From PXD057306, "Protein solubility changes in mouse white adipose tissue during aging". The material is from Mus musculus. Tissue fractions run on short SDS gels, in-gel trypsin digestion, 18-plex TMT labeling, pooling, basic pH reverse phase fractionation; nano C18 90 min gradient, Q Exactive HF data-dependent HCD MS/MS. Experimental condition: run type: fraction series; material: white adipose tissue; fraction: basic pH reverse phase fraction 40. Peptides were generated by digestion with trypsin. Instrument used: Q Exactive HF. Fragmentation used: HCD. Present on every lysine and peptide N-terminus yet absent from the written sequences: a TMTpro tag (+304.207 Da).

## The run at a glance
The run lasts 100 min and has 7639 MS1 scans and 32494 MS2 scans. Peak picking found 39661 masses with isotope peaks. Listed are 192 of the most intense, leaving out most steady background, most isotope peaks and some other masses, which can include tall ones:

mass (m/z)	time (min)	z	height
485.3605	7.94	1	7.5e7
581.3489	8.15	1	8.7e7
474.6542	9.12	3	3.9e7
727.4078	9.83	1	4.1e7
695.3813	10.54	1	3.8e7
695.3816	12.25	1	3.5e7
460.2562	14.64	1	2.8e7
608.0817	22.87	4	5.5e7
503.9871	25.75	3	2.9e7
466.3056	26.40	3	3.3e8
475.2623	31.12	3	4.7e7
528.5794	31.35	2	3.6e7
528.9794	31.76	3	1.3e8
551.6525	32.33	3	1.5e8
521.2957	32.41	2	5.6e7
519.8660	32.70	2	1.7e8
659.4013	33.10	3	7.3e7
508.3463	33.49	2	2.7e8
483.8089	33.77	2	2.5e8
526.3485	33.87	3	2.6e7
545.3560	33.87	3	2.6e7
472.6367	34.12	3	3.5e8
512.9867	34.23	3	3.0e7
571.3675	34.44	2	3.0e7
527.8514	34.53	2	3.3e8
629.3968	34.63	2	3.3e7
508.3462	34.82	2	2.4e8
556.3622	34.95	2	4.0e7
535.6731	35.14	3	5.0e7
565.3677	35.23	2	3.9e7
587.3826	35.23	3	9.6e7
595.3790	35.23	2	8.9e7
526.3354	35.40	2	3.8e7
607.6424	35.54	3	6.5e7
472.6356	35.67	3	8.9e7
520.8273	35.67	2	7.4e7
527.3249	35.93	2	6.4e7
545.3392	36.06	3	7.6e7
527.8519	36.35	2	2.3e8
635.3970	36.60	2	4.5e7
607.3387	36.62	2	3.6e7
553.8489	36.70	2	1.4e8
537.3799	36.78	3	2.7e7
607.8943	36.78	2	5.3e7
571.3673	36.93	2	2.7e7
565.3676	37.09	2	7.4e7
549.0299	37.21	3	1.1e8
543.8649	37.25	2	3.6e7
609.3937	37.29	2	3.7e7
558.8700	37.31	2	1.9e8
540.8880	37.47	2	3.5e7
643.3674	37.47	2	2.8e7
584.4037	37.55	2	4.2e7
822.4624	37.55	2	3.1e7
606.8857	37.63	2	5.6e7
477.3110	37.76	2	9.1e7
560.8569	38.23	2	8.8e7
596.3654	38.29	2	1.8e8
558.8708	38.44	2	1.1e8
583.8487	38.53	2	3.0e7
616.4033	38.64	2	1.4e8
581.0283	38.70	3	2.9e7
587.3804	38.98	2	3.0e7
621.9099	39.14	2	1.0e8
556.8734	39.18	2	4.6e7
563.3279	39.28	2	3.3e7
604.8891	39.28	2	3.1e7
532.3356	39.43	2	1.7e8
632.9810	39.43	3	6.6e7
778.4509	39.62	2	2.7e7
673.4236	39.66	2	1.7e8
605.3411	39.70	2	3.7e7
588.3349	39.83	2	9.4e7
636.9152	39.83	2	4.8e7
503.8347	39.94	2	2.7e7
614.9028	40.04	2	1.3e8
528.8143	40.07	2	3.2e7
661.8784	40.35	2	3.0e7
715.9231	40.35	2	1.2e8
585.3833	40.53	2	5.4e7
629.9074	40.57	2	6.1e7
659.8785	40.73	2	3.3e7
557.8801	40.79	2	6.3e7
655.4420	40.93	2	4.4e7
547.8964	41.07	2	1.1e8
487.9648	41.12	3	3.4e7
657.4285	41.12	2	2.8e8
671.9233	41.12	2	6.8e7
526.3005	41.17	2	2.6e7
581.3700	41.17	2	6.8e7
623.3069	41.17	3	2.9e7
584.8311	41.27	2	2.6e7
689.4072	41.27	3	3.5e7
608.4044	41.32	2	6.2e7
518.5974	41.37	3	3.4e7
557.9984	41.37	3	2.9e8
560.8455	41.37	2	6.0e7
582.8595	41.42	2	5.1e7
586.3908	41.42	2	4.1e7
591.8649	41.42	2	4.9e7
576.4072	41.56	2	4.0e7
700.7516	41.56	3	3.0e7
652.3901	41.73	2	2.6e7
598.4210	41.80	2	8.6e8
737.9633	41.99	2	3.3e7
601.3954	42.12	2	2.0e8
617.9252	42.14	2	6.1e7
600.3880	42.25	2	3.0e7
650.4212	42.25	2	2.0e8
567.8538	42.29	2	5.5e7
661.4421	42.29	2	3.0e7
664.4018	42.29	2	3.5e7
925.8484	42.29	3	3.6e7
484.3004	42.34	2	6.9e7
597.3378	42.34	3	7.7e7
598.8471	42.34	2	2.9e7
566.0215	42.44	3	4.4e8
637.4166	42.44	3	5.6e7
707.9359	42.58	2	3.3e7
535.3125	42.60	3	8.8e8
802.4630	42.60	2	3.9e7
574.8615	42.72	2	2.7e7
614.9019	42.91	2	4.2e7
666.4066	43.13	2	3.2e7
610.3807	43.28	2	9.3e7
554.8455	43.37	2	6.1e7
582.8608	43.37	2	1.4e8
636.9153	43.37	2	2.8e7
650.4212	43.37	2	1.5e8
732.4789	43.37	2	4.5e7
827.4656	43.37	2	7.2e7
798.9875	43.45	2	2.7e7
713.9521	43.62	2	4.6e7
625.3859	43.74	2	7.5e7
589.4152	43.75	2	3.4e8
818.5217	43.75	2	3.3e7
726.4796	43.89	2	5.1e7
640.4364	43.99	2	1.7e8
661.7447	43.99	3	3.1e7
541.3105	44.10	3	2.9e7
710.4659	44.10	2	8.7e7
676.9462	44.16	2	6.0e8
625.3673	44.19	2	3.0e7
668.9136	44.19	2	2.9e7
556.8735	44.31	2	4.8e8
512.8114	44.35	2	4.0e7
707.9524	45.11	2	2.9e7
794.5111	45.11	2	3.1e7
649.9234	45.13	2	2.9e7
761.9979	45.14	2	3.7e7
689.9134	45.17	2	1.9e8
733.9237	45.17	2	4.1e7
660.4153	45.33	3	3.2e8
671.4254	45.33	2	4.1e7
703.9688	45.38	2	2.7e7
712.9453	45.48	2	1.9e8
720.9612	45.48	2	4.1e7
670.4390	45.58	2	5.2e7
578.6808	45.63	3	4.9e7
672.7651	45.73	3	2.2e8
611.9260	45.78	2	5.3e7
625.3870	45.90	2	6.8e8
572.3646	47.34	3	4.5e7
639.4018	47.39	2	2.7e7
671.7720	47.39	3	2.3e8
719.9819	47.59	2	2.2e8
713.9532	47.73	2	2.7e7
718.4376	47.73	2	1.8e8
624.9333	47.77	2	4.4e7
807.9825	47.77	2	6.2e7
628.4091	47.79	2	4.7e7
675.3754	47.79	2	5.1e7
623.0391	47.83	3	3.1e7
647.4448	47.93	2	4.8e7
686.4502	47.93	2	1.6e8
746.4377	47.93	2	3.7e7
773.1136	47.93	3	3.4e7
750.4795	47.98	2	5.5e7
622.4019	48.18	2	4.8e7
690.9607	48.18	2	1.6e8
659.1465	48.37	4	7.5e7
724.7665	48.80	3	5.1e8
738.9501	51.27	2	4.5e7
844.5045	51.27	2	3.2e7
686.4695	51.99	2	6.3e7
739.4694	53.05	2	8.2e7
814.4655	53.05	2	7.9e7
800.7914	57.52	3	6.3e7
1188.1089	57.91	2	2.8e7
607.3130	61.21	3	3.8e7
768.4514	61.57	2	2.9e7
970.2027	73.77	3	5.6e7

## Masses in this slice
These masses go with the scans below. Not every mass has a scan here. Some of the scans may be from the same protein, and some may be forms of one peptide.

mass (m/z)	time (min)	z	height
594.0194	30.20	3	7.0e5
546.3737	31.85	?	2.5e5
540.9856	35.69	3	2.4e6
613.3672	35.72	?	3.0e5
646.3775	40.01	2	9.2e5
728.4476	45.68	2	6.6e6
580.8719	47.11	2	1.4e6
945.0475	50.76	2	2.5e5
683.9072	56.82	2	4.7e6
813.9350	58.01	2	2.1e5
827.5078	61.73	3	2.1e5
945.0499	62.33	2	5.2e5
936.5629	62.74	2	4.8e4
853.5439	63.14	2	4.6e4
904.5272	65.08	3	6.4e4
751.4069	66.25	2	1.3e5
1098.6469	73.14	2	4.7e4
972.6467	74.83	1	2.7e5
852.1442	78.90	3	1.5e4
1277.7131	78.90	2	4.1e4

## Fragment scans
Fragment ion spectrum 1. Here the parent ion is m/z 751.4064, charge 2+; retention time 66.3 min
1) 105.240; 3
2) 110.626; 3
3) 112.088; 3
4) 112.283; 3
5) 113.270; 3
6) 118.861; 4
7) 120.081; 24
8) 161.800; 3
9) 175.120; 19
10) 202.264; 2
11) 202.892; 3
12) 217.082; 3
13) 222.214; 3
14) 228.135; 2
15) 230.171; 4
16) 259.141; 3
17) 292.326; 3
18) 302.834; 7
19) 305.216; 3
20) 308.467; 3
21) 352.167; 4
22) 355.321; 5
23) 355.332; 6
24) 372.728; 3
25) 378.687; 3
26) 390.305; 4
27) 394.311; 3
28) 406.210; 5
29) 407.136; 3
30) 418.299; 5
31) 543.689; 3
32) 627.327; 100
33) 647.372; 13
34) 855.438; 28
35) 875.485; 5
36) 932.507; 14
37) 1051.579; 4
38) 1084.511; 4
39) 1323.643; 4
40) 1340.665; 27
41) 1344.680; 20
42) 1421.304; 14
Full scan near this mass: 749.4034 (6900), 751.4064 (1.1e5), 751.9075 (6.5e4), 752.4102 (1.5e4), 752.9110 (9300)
Putative peptide: LNDIDGFFTR - 0.98
Protein: Sulfhydryl oxidase 1 (Qsox1, Q8BND5)
Assignments: 175.120 y1, 627.327 y5, 855.438 y7, 1084.511 y9, 418.299 b1, 647.372 b3, 875.485 b5, 932.507 b6, 259.141 y2-NH3, 406.210 y3-NH3, 390.305 a1, 352.167 int. GFF, 112.088 immonium R-NH3, 120.081 immonium F, 305.216 tag ion

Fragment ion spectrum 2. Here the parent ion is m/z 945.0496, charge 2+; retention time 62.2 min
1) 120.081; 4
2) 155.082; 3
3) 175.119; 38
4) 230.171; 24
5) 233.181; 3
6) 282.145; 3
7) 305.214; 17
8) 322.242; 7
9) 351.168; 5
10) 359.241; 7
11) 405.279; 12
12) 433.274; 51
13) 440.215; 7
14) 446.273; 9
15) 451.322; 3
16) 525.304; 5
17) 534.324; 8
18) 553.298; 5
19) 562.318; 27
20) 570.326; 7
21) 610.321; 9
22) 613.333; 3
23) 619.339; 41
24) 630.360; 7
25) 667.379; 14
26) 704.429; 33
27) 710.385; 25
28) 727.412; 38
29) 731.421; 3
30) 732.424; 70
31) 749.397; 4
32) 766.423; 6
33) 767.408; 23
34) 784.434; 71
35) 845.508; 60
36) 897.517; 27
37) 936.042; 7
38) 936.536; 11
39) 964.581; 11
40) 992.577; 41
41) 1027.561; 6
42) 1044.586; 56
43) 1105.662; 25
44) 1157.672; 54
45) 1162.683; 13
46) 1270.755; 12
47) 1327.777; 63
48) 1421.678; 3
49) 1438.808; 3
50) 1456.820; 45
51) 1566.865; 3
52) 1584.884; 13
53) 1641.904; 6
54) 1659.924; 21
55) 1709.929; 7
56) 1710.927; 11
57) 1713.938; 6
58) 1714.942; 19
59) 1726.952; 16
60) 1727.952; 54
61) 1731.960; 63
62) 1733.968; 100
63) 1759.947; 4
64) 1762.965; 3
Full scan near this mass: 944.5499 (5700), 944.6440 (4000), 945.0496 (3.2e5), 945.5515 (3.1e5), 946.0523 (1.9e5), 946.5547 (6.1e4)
Putative peptide: QEGIIFIGPPSSAIR - 0.99
Protein: Methylcrotonoyl-CoA carboxylase subunit alpha, mitochondrial (Mccc1, Q99MR8)
Assignments: 175.119 y1, 359.241 y3, 446.273 y4, 630.360 y6, 727.412 y7, 784.434 y8, 897.517 y9, 1044.586 y10, 1157.672 y11, 1270.755 y12, 1327.777 y13, 1456.820 y14, 433.274 b1, 562.318 b2, 619.339 b3, 732.424 b4, 845.508 b5, 992.577 b6, 1105.662 b7, 1162.683 b8, 613.333 y6-NH3, 710.385 y7-NH3, 766.423 y8-H2O, 767.408 y8-NH3, 1027.561 y10-NH3, 1438.808 y14-H2O, 405.279 a1, 534.324 a2, 704.429 a4, 964.581 a6, 936.042 precursor-H2O++, 936.536 precursor-NH3++, 155.082 int. GP, 282.145 int. PPS, 440.215 int. PPSSA, 553.298 int. PPSSAI, 120.081 immonium F, 305.214 tag ion

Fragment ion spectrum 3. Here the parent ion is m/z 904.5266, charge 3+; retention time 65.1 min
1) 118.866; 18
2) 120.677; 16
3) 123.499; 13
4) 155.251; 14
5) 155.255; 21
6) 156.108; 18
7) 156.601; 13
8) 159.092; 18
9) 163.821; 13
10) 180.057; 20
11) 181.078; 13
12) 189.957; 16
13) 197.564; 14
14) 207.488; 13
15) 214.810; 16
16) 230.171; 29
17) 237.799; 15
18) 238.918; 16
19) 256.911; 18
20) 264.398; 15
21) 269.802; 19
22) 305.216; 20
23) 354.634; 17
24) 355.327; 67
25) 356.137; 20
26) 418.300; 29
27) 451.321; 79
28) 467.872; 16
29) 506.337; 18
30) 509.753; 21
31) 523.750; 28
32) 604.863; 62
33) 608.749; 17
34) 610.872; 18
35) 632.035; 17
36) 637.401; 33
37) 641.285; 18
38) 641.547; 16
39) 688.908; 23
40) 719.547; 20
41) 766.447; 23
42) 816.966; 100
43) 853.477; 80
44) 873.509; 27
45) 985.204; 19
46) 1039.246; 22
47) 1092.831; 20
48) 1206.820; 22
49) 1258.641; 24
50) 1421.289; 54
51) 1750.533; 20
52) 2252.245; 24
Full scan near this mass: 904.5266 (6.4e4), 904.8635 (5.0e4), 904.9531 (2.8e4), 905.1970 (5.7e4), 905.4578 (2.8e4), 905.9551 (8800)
Putative peptide: LEDKNPAGGAALLSEWK - 0.99
Protein: Sphingomyelin phosphodiesterase 3 (Smpd3, Q9JJY3)
Assignments: 451.321 y1, 637.401 y2, 766.447 y3, 853.477 y4, 418.300 b1, 604.863 b5++, 688.908 b7++, 816.966 b11++, 873.509 b12++, 159.092 immonium W, 305.216 tag ion

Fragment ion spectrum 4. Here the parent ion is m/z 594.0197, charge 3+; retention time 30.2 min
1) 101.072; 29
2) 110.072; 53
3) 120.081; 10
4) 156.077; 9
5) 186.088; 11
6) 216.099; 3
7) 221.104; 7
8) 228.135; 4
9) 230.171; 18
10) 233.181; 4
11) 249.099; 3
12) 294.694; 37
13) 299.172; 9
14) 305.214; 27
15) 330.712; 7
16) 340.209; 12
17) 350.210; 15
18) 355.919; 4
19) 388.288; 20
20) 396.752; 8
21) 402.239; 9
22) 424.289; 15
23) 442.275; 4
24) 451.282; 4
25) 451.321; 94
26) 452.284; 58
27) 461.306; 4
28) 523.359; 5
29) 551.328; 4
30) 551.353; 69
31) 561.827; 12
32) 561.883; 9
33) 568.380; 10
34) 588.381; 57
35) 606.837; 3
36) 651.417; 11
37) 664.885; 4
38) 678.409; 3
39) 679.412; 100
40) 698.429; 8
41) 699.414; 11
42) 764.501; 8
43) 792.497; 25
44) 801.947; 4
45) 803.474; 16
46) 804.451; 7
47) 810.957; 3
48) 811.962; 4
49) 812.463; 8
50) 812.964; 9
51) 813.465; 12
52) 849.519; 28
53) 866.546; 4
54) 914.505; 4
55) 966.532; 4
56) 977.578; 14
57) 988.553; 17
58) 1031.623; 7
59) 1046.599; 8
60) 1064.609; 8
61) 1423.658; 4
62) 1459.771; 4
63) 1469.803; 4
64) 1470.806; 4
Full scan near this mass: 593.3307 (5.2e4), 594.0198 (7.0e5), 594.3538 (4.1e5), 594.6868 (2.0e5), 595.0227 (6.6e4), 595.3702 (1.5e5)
Putative peptide: FVQLGQSQHK - 0.99
Protein: Polyphosphoinositide phosphatase (Fig4, Q91WF7)
Assignments: 451.321 y1, 588.381 y2, 294.694 y2++, 803.474 y4, 402.239 y4++, 988.553 y6, 551.328 y7++, 664.885 y9++, 452.284 b1, 551.353 b2, 679.412 b3, 792.497 b4, 849.519 b5, 977.578 b6, 1064.609 b7, 698.429 y3-H2O, 699.414 y3-NH3, 350.210 y3-NH3++, 914.505 y5-NH3, 606.837 y8-NH3++, 1046.599 b7-H2O, 424.289 a1, 523.359 a2, 651.417 a3, 764.501 a4, 186.088 int. GQ, 216.099 int. QS, 228.135 int. VQ, 299.172 int. QLG, 101.072 immonium Q, 110.072 immonium H, 120.081 immonium F, 305.214 tag ion

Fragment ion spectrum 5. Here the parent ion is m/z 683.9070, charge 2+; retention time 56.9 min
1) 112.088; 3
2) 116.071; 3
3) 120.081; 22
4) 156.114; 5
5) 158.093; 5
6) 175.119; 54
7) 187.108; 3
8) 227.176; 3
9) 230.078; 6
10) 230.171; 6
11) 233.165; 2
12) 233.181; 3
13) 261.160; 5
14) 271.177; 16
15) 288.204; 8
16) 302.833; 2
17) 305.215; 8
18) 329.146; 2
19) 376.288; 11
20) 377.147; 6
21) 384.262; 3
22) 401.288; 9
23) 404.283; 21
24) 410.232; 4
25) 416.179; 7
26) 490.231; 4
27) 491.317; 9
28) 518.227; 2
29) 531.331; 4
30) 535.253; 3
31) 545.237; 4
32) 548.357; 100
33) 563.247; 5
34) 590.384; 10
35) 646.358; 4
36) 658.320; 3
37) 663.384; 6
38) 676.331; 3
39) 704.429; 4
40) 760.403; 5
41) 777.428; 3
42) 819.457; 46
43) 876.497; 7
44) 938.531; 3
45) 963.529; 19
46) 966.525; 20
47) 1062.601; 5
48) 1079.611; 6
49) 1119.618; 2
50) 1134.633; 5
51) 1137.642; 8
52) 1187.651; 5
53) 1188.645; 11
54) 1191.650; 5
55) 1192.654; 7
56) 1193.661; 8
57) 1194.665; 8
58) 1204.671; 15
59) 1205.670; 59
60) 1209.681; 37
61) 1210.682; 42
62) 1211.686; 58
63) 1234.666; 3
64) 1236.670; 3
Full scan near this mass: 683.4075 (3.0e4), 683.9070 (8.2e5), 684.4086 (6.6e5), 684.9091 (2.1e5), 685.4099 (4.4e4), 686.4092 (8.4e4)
Putative peptide: VSVNDFIIR - 0.99
Protein: Pyruvate dehydrogenase protein X component, mitochondrial (Pdhx, Q8BKZ9)
Assignments: 175.119 y1, 288.204 y2, 401.288 y3, 548.357 y4, 663.384 y5, 777.428 y6, 876.497 y7, 963.529 y8, 404.283 b1, 491.317 b2, 590.384 b3, 704.429 b4, 819.457 b5, 966.525 b6, 1079.611 b7, 158.093 y1-NH3, 271.177 y2-NH3, 384.262 y3-NH3, 531.331 y4-NH3, 646.358 y5-NH3, 760.403 y6-NH3, 376.288 a1, 938.531 a6, 187.108 int. SV, 227.176 int. II, 230.078 int. ND, 233.165 int. FI-CO, 261.160 int. FI, 329.146 int. VND, 377.147 int. NDF, 416.179 int. SVND, 490.231 int. NDFI, 112.088 immonium R-NH3, 120.081 immonium F, 305.215 tag ion

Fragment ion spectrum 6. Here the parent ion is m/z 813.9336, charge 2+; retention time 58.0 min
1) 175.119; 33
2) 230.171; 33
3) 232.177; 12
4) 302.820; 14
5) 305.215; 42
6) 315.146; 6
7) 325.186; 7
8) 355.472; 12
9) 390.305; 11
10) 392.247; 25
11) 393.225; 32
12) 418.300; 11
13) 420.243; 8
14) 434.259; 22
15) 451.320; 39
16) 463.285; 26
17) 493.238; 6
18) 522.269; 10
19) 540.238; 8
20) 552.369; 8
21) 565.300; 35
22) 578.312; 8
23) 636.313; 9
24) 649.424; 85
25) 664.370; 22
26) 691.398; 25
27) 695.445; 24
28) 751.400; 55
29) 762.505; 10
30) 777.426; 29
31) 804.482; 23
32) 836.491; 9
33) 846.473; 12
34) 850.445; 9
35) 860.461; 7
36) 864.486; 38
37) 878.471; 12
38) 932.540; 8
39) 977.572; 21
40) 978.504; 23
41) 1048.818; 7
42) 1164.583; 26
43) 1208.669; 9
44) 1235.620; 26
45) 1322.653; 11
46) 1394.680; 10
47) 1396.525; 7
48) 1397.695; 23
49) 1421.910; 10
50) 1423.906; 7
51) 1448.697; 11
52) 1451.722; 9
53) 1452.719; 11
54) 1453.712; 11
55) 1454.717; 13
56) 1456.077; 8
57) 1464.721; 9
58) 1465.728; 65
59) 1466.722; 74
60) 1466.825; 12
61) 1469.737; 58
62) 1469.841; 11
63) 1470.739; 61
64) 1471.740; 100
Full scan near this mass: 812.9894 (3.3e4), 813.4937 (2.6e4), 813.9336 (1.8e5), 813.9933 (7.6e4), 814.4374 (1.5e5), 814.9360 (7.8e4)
Putative peptide: SAWQTLNEFAR - 0.99
Protein: SEC23-interacting protein (Sec23ip, Q6NZC7)
Assignments: 175.119 y1, 393.225 y3, 522.269 y4, 636.313 y5, 850.445 y7, 978.504 y8, 1164.583 y9, 1235.620 y10, 392.247 b1, 463.285 b2, 777.426 b4, 878.471 b5, 860.461 b5-H2O, 305.215 tag ion
Another precursor seems to contribute: DASLLQPFK [z=2] - 451.320 y1, 578.312 b3, 691.398 b4, 695.445 y3, 804.482 b5, 932.540 b6

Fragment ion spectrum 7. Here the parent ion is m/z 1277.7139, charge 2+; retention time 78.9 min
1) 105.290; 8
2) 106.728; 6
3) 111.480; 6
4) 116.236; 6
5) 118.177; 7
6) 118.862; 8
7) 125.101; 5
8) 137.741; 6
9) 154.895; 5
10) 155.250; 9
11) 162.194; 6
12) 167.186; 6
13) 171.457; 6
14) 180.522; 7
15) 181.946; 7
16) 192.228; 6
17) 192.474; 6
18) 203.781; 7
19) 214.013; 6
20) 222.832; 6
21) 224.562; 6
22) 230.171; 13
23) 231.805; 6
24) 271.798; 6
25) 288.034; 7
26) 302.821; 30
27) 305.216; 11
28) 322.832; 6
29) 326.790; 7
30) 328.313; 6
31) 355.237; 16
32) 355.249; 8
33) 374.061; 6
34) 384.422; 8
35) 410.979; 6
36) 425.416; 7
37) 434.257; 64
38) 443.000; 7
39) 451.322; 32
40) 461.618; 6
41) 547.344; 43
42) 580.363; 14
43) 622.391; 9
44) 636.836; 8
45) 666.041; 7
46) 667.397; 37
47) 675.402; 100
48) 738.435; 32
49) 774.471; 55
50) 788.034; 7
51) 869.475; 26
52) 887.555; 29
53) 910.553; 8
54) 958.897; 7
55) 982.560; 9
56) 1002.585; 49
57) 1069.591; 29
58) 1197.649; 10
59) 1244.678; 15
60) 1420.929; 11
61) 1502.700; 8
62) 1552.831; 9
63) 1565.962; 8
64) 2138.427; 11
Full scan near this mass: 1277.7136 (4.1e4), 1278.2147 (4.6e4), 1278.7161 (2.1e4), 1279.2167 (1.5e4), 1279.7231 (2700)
Putative peptide: ELQVLDGANIQSIMASEK - 0.99
Protein: Exocyst complex component 1 (Exoc1, Q8R3S6)
Assignments: 451.322 y1, 580.363 y2, 667.397 y3, 738.435 y4, 869.475 y5, 982.560 y6, 1069.591 y7, 1197.649 y8, 1552.831 y12, 434.257 b1, 547.344 b2, 675.402 b3, 774.471 b4, 887.555 b5, 1002.585 b6, 1244.678 b9, 305.216 tag ion

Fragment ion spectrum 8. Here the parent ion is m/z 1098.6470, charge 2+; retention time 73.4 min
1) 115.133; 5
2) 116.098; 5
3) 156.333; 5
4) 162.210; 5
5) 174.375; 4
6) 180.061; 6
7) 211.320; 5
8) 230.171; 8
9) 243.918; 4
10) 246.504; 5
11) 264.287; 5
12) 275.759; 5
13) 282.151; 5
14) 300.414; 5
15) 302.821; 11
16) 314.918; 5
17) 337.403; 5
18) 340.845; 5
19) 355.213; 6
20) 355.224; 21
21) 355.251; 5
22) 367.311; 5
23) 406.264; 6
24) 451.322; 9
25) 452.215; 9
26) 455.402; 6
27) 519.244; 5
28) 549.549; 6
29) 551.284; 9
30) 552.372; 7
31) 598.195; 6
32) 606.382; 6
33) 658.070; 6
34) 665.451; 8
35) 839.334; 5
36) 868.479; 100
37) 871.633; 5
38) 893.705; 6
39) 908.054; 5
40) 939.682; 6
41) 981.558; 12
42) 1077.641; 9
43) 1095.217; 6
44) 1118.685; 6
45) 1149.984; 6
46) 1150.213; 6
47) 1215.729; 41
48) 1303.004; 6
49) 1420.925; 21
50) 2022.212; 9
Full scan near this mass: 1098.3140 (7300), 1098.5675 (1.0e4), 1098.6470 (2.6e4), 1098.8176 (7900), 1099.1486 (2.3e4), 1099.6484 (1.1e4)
Putative peptide: TISFDIPPQEVLTK - 0.99
Protein: Stomatin (Stom, P54116)
Assignments: 451.322 y1, 552.372 y2, 665.451 y3, 1118.685 y7, 1215.729 y8, 406.264 b1, 606.382 b3, 868.479 b5, 981.558 b6, 452.215 int. PPQE, 551.284 int. PPQEV

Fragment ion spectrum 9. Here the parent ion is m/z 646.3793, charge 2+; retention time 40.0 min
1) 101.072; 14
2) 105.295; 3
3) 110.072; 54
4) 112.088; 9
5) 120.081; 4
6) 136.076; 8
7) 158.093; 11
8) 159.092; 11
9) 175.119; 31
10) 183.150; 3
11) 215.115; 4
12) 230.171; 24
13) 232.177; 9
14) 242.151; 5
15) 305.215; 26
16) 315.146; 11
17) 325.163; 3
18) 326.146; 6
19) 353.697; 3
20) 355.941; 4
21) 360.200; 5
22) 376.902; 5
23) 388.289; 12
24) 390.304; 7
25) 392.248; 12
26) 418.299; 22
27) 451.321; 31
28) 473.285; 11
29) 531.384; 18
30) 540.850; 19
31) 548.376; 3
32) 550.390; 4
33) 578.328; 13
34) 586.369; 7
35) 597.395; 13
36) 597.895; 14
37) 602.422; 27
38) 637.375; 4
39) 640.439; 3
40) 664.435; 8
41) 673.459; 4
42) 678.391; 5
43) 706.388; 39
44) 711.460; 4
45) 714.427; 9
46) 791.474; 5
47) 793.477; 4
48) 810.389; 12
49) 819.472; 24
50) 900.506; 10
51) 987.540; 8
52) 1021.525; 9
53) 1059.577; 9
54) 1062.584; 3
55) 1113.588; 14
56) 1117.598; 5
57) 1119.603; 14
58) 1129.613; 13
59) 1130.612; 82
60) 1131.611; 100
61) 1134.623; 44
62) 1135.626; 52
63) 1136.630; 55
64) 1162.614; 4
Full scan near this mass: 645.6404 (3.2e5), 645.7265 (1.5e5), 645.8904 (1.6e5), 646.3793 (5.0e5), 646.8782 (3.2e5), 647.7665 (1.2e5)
Putative peptide: SWQLLQGR - 0.99
Protein: Nesprin-1 (Syne1, Q6ZWR6)
Assignments: 175.119 y1, 360.200 y3, 473.285 y4, 586.369 y5, 714.427 y6, 900.506 y7, 392.248 b1, 578.328 b2, 706.388 b3, 819.472 b4, 158.093 y1-NH3, 215.115 y2-NH3, 678.391 a3, 791.474 a4, 637.375 precursor-H2O++, 101.072 immonium Q, 112.088 immonium R-NH3, 159.092 immonium W, 305.215 tag ion

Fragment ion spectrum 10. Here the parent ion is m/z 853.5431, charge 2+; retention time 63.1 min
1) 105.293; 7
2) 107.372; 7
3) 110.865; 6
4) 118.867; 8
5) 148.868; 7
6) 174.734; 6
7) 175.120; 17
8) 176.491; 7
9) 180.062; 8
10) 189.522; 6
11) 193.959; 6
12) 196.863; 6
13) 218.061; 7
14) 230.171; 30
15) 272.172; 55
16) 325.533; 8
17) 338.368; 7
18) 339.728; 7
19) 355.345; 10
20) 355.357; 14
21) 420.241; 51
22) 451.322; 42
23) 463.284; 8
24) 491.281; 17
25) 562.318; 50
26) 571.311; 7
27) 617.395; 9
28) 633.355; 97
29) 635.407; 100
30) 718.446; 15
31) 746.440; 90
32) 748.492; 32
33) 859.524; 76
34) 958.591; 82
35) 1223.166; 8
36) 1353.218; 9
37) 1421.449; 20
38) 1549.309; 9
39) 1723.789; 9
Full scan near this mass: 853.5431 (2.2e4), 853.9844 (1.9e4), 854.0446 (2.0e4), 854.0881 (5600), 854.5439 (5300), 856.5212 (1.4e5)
Putative peptide: DAAAILVLPSK - 0.99
Protein: Long-chain fatty acid transport protein 5 (Slc27a5, Q4LDG0)
Assignments: 451.322 y1, 635.407 y3, 748.492 y4, 420.241 b1, 491.281 b2, 562.318 b3, 633.355 b4, 746.440 b5, 859.524 b6, 958.591 b7, 617.395 y3-H2O, 463.284 a2, 718.446 a5

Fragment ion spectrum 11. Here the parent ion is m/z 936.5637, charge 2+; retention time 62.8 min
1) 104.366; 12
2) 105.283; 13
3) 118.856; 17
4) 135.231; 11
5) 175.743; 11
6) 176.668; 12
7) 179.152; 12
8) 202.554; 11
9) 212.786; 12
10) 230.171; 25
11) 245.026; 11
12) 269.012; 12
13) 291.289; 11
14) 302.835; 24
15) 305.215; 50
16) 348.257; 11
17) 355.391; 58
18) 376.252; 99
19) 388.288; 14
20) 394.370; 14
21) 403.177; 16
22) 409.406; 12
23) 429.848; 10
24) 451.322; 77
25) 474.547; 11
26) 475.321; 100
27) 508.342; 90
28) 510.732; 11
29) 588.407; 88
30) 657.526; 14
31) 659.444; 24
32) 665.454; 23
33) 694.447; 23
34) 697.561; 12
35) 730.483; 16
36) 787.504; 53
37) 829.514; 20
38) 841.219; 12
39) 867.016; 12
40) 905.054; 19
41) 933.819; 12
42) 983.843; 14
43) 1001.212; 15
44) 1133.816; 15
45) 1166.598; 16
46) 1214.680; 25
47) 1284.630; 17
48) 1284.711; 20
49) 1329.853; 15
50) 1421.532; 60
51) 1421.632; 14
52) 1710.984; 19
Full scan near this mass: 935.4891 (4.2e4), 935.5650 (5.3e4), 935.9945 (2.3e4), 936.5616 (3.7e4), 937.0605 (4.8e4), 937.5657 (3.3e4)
Putative peptide: AVLAAGLYDSVGK - 0.99
Protein: ATP-dependent RNA helicase DHX29 (Dhx29, Q6PGC1)
Assignments: 451.322 y1, 508.342 y2, 694.447 y4, 1284.711 y10, 376.252 b1, 475.321 b2, 588.407 b3, 659.444 b4, 730.483 b5, 787.504 b6, 348.257 a1, 305.215 tag ion

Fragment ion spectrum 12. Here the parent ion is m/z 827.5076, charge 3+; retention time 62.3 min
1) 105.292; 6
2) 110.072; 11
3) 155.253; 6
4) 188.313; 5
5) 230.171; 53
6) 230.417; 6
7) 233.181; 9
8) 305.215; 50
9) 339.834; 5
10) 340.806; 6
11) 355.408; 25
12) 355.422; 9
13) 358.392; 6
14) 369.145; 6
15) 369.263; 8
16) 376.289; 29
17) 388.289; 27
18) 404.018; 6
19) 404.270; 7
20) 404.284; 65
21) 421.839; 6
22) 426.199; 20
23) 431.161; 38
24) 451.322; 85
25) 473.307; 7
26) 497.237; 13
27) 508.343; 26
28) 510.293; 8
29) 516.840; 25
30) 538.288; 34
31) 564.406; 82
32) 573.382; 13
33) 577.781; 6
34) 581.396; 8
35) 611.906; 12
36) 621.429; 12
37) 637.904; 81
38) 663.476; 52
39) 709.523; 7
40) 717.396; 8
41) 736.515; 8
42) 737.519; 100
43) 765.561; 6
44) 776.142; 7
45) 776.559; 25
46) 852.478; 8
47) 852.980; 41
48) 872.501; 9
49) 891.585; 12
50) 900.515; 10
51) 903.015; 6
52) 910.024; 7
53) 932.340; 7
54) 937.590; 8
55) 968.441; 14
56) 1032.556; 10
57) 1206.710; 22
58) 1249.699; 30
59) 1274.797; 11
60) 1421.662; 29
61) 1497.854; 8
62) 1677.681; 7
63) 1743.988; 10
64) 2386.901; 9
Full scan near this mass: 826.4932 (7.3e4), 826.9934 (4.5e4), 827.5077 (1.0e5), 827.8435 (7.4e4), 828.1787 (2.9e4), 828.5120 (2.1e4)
Putative peptide: KPPTLEPSMDIVLK - 0.99
Protein: Ribosome-binding protein 1 (Rrbp1, Q99PL5)
Assignments: 451.322 y1, 564.406 y2, 663.476 y3, 776.559 y4, 891.585 y5, 1206.710 y8, 1743.988 y13, 872.501 y13++, 737.519 b1, 369.263 b1++, 516.840 b4++, 573.382 b5++, 1274.797 b6, 637.904 b6++, 852.980 b10++, 900.515 b11-H2O++, 709.523 a1, 431.161 int. PSMD, 538.288 int. PPTLE, 305.215 tag ion

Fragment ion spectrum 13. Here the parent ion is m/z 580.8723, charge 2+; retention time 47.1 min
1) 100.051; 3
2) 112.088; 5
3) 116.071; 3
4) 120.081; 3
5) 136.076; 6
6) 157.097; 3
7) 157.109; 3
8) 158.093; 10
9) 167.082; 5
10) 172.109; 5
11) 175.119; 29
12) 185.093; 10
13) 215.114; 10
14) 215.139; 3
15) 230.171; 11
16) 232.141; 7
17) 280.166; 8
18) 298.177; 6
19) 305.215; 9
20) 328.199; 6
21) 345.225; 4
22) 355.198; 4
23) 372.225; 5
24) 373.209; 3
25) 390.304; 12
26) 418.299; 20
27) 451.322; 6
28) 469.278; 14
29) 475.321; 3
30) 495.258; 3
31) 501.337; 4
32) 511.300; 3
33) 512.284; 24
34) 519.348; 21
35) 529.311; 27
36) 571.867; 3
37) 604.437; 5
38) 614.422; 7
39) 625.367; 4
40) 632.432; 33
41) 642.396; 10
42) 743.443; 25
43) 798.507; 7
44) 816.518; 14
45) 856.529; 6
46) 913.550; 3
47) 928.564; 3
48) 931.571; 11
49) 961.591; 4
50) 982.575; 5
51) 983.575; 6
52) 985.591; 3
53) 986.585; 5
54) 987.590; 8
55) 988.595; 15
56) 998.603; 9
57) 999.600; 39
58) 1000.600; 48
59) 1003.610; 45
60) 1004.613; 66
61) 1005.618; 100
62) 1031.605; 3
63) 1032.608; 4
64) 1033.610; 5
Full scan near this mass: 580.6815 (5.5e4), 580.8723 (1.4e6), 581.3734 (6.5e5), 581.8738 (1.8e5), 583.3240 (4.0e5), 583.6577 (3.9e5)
Putative peptide: ITLPSIGR - 0.99
Protein: SEC23-interacting protein (Sec23ip, Q6NZC7)
Assignments: 175.119 y1, 232.141 y2, 345.225 y3, 529.311 y5, 642.396 y6, 743.443 y7, 372.225 y7++, 418.299 b1, 519.348 b2, 632.432 b3, 816.518 b5, 157.109 y1-H2O, 158.093 y1-NH3, 215.114 y2-NH3, 328.199 y3-NH3, 511.300 y5-H2O, 512.284 y5-NH3, 625.367 y6-NH3, 501.337 b2-H2O, 614.422 b3-H2O, 798.507 b5-H2O, 390.304 a1, 604.437 a3, 571.867 precursor-H2O++, 280.166 int. LPS-H2O, 298.177 int. LPS, 355.198 int. PSIG, 112.088 immonium R-NH3, 305.215 tag ion

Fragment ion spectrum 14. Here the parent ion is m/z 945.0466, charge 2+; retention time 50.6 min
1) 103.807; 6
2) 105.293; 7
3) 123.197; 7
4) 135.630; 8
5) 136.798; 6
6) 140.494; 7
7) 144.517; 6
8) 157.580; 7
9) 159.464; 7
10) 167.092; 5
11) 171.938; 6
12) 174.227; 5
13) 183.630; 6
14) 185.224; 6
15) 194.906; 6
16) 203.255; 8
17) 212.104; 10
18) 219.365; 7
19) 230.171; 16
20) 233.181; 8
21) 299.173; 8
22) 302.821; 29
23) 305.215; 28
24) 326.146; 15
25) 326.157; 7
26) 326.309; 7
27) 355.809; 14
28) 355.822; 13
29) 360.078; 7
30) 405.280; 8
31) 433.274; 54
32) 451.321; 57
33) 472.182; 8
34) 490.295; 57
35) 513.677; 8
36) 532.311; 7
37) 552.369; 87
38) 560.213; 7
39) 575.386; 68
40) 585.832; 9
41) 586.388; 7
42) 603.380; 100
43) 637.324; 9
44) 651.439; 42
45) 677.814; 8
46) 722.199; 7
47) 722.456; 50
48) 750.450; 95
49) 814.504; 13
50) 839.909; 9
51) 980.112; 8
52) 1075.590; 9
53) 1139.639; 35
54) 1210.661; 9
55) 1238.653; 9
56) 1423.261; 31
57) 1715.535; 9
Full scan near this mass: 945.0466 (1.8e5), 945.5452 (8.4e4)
Putative peptide: QGLFPNNYVTK - 0.99
Protein: Unconventional myosin-Ie (Myo1e, E9Q634)
Assignments: 451.321 y1, 552.369 y2, 651.439 y3, 814.504 y4, 1139.639 y7, 433.274 b1, 490.295 b2, 603.380 b3, 750.450 b4, 1075.590 b7, 1238.653 b8, 405.280 a1, 575.386 a3, 722.456 a4, 1210.661 a8, 212.104 int. PN, 326.146 int. PNN, 305.215 tag ion

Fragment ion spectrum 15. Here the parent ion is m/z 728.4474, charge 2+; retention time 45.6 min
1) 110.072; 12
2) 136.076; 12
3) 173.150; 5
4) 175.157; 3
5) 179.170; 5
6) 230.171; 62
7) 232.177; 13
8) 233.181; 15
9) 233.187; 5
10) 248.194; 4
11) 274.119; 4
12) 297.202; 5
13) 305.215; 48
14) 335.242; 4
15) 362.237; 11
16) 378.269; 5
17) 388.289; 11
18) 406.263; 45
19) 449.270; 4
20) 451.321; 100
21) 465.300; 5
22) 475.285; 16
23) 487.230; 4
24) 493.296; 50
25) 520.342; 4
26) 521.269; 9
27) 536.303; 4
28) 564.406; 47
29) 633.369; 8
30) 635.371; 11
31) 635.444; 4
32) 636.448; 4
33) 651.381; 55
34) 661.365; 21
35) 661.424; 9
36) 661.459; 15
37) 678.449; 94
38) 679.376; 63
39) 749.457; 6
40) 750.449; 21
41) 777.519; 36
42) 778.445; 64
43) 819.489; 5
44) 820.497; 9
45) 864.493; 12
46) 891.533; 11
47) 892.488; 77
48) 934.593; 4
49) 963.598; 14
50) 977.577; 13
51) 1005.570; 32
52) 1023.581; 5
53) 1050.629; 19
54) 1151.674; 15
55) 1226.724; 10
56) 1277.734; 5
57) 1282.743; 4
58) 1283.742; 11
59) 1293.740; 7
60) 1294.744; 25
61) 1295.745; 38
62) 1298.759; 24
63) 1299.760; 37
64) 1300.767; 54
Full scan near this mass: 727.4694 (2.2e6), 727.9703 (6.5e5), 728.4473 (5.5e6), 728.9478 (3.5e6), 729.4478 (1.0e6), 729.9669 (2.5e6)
Putative peptide: TSWVNLK - 0.99
Protein: Utrophin (Utrn, E9Q6R7)
Assignments: 451.321 y1, 564.406 y2, 678.449 y3, 777.519 y4, 963.598 y5, 1050.629 y6, 406.263 b1, 493.296 b2, 679.376 b3, 778.445 b4, 892.488 b5, 1005.570 b6, 661.424 y3-NH3, 475.285 b2-H2O, 661.365 b3-H2O, 378.269 a1, 465.300 a2, 651.381 a3, 750.449 a4, 864.493 a5, 977.577 a6, 274.119 int. SW, 487.230 int. SWVN, 305.215 tag ion

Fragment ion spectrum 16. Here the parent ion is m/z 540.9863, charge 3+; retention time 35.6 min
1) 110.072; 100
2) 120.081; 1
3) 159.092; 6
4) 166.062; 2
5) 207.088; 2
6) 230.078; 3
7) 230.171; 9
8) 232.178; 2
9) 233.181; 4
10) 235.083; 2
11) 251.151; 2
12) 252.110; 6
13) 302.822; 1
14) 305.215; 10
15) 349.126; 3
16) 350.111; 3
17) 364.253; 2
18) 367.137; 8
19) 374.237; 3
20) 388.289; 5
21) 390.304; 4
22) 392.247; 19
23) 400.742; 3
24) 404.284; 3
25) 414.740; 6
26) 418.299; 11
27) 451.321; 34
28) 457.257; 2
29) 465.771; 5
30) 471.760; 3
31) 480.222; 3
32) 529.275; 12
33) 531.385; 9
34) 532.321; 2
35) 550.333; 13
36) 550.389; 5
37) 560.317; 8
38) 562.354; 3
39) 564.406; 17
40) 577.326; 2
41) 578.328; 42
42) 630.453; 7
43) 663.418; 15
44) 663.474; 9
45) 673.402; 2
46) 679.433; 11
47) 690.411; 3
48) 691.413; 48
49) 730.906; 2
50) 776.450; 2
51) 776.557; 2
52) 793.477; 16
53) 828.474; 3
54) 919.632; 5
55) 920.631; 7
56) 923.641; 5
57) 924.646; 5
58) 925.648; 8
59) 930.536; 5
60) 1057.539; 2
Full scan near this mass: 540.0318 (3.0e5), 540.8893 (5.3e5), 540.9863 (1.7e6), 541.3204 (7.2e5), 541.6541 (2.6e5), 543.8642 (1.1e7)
Putative peptide: SWLHNDLK - 0.99
Protein: NADH-ubiquinone oxidoreductase 75 kDa subunit, mitochondrial (Ndufs1, Q91VD9)
Assignments: 451.321 y1, 564.406 y2, 679.433 y3, 793.477 y4, 930.536 y5, 465.771 y5++, 392.247 b1, 578.328 b2, 691.413 b3, 828.474 b4, 414.740 b4++, 471.760 b5++, 1057.539 b6, 529.275 b6++, 776.450 y4-NH3, 457.257 y5-NH3++, 560.317 b2-H2O, 673.402 b3-H2O, 364.253 a1, 550.333 a2, 663.418 a3, 230.078 int. ND, 251.151 int. LH, 252.110 int. HN, 367.137 int. HND, 480.222 int. LHND, 110.072 immonium H, 159.092 immonium W, 305.215 tag ion

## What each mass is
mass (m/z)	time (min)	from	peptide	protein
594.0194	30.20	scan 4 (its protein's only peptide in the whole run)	FVQLGQSQHK	Fig4 (rests on one peptide)
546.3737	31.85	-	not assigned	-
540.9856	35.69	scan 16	SWLHNDLK	Ndufs1
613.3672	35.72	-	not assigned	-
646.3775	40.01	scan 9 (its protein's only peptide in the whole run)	SWQLLQGR	Syne1 (rests on one peptide)
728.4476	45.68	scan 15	TSWVNLK	Utrn
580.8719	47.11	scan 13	ITLPSIGR	Sec23ip
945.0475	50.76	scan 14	QGLFPNNYVTK	Myo1e
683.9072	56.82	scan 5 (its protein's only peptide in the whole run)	VSVNDFIIR	Pdhx (rests on one peptide)
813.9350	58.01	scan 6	SAWQTLNEFAR	Sec23ip
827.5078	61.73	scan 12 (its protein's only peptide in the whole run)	KPPTLEPSMDIVLK	Rrbp1 (rests on one peptide)
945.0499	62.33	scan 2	QEGIIFIGPPSSAIR	Mccc1
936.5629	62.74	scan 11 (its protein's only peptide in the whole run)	AVLAAGLYDSVGK	Dhx29 (rests on one peptide)
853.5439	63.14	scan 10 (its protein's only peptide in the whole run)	DAAAILVLPSK	Slc27a5 (rests on one peptide)
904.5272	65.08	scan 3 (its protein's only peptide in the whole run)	LEDKNPAGGAALLSEWK	Smpd3 (rests on one peptide)
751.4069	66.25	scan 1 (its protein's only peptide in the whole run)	LNDIDGFFTR	Qsox1 (rests on one peptide)
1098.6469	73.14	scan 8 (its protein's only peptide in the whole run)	TISFDIPPQEVLTK	Stom (rests on one peptide)
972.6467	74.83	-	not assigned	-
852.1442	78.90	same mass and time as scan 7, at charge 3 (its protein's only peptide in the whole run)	ELQVLDGANIQSIMASEK	Exoc1 (rests on one peptide)
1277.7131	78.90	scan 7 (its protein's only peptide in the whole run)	ELQVLDGANIQSIMASEK	Exoc1 (rests on one peptide)

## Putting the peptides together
- Scans 6 and 13: 2 peptides of SEC23-interacting protein (Sec23ip, Q6NZC7). These scans cover residues 516-523 and 878-888 of its 998 residues.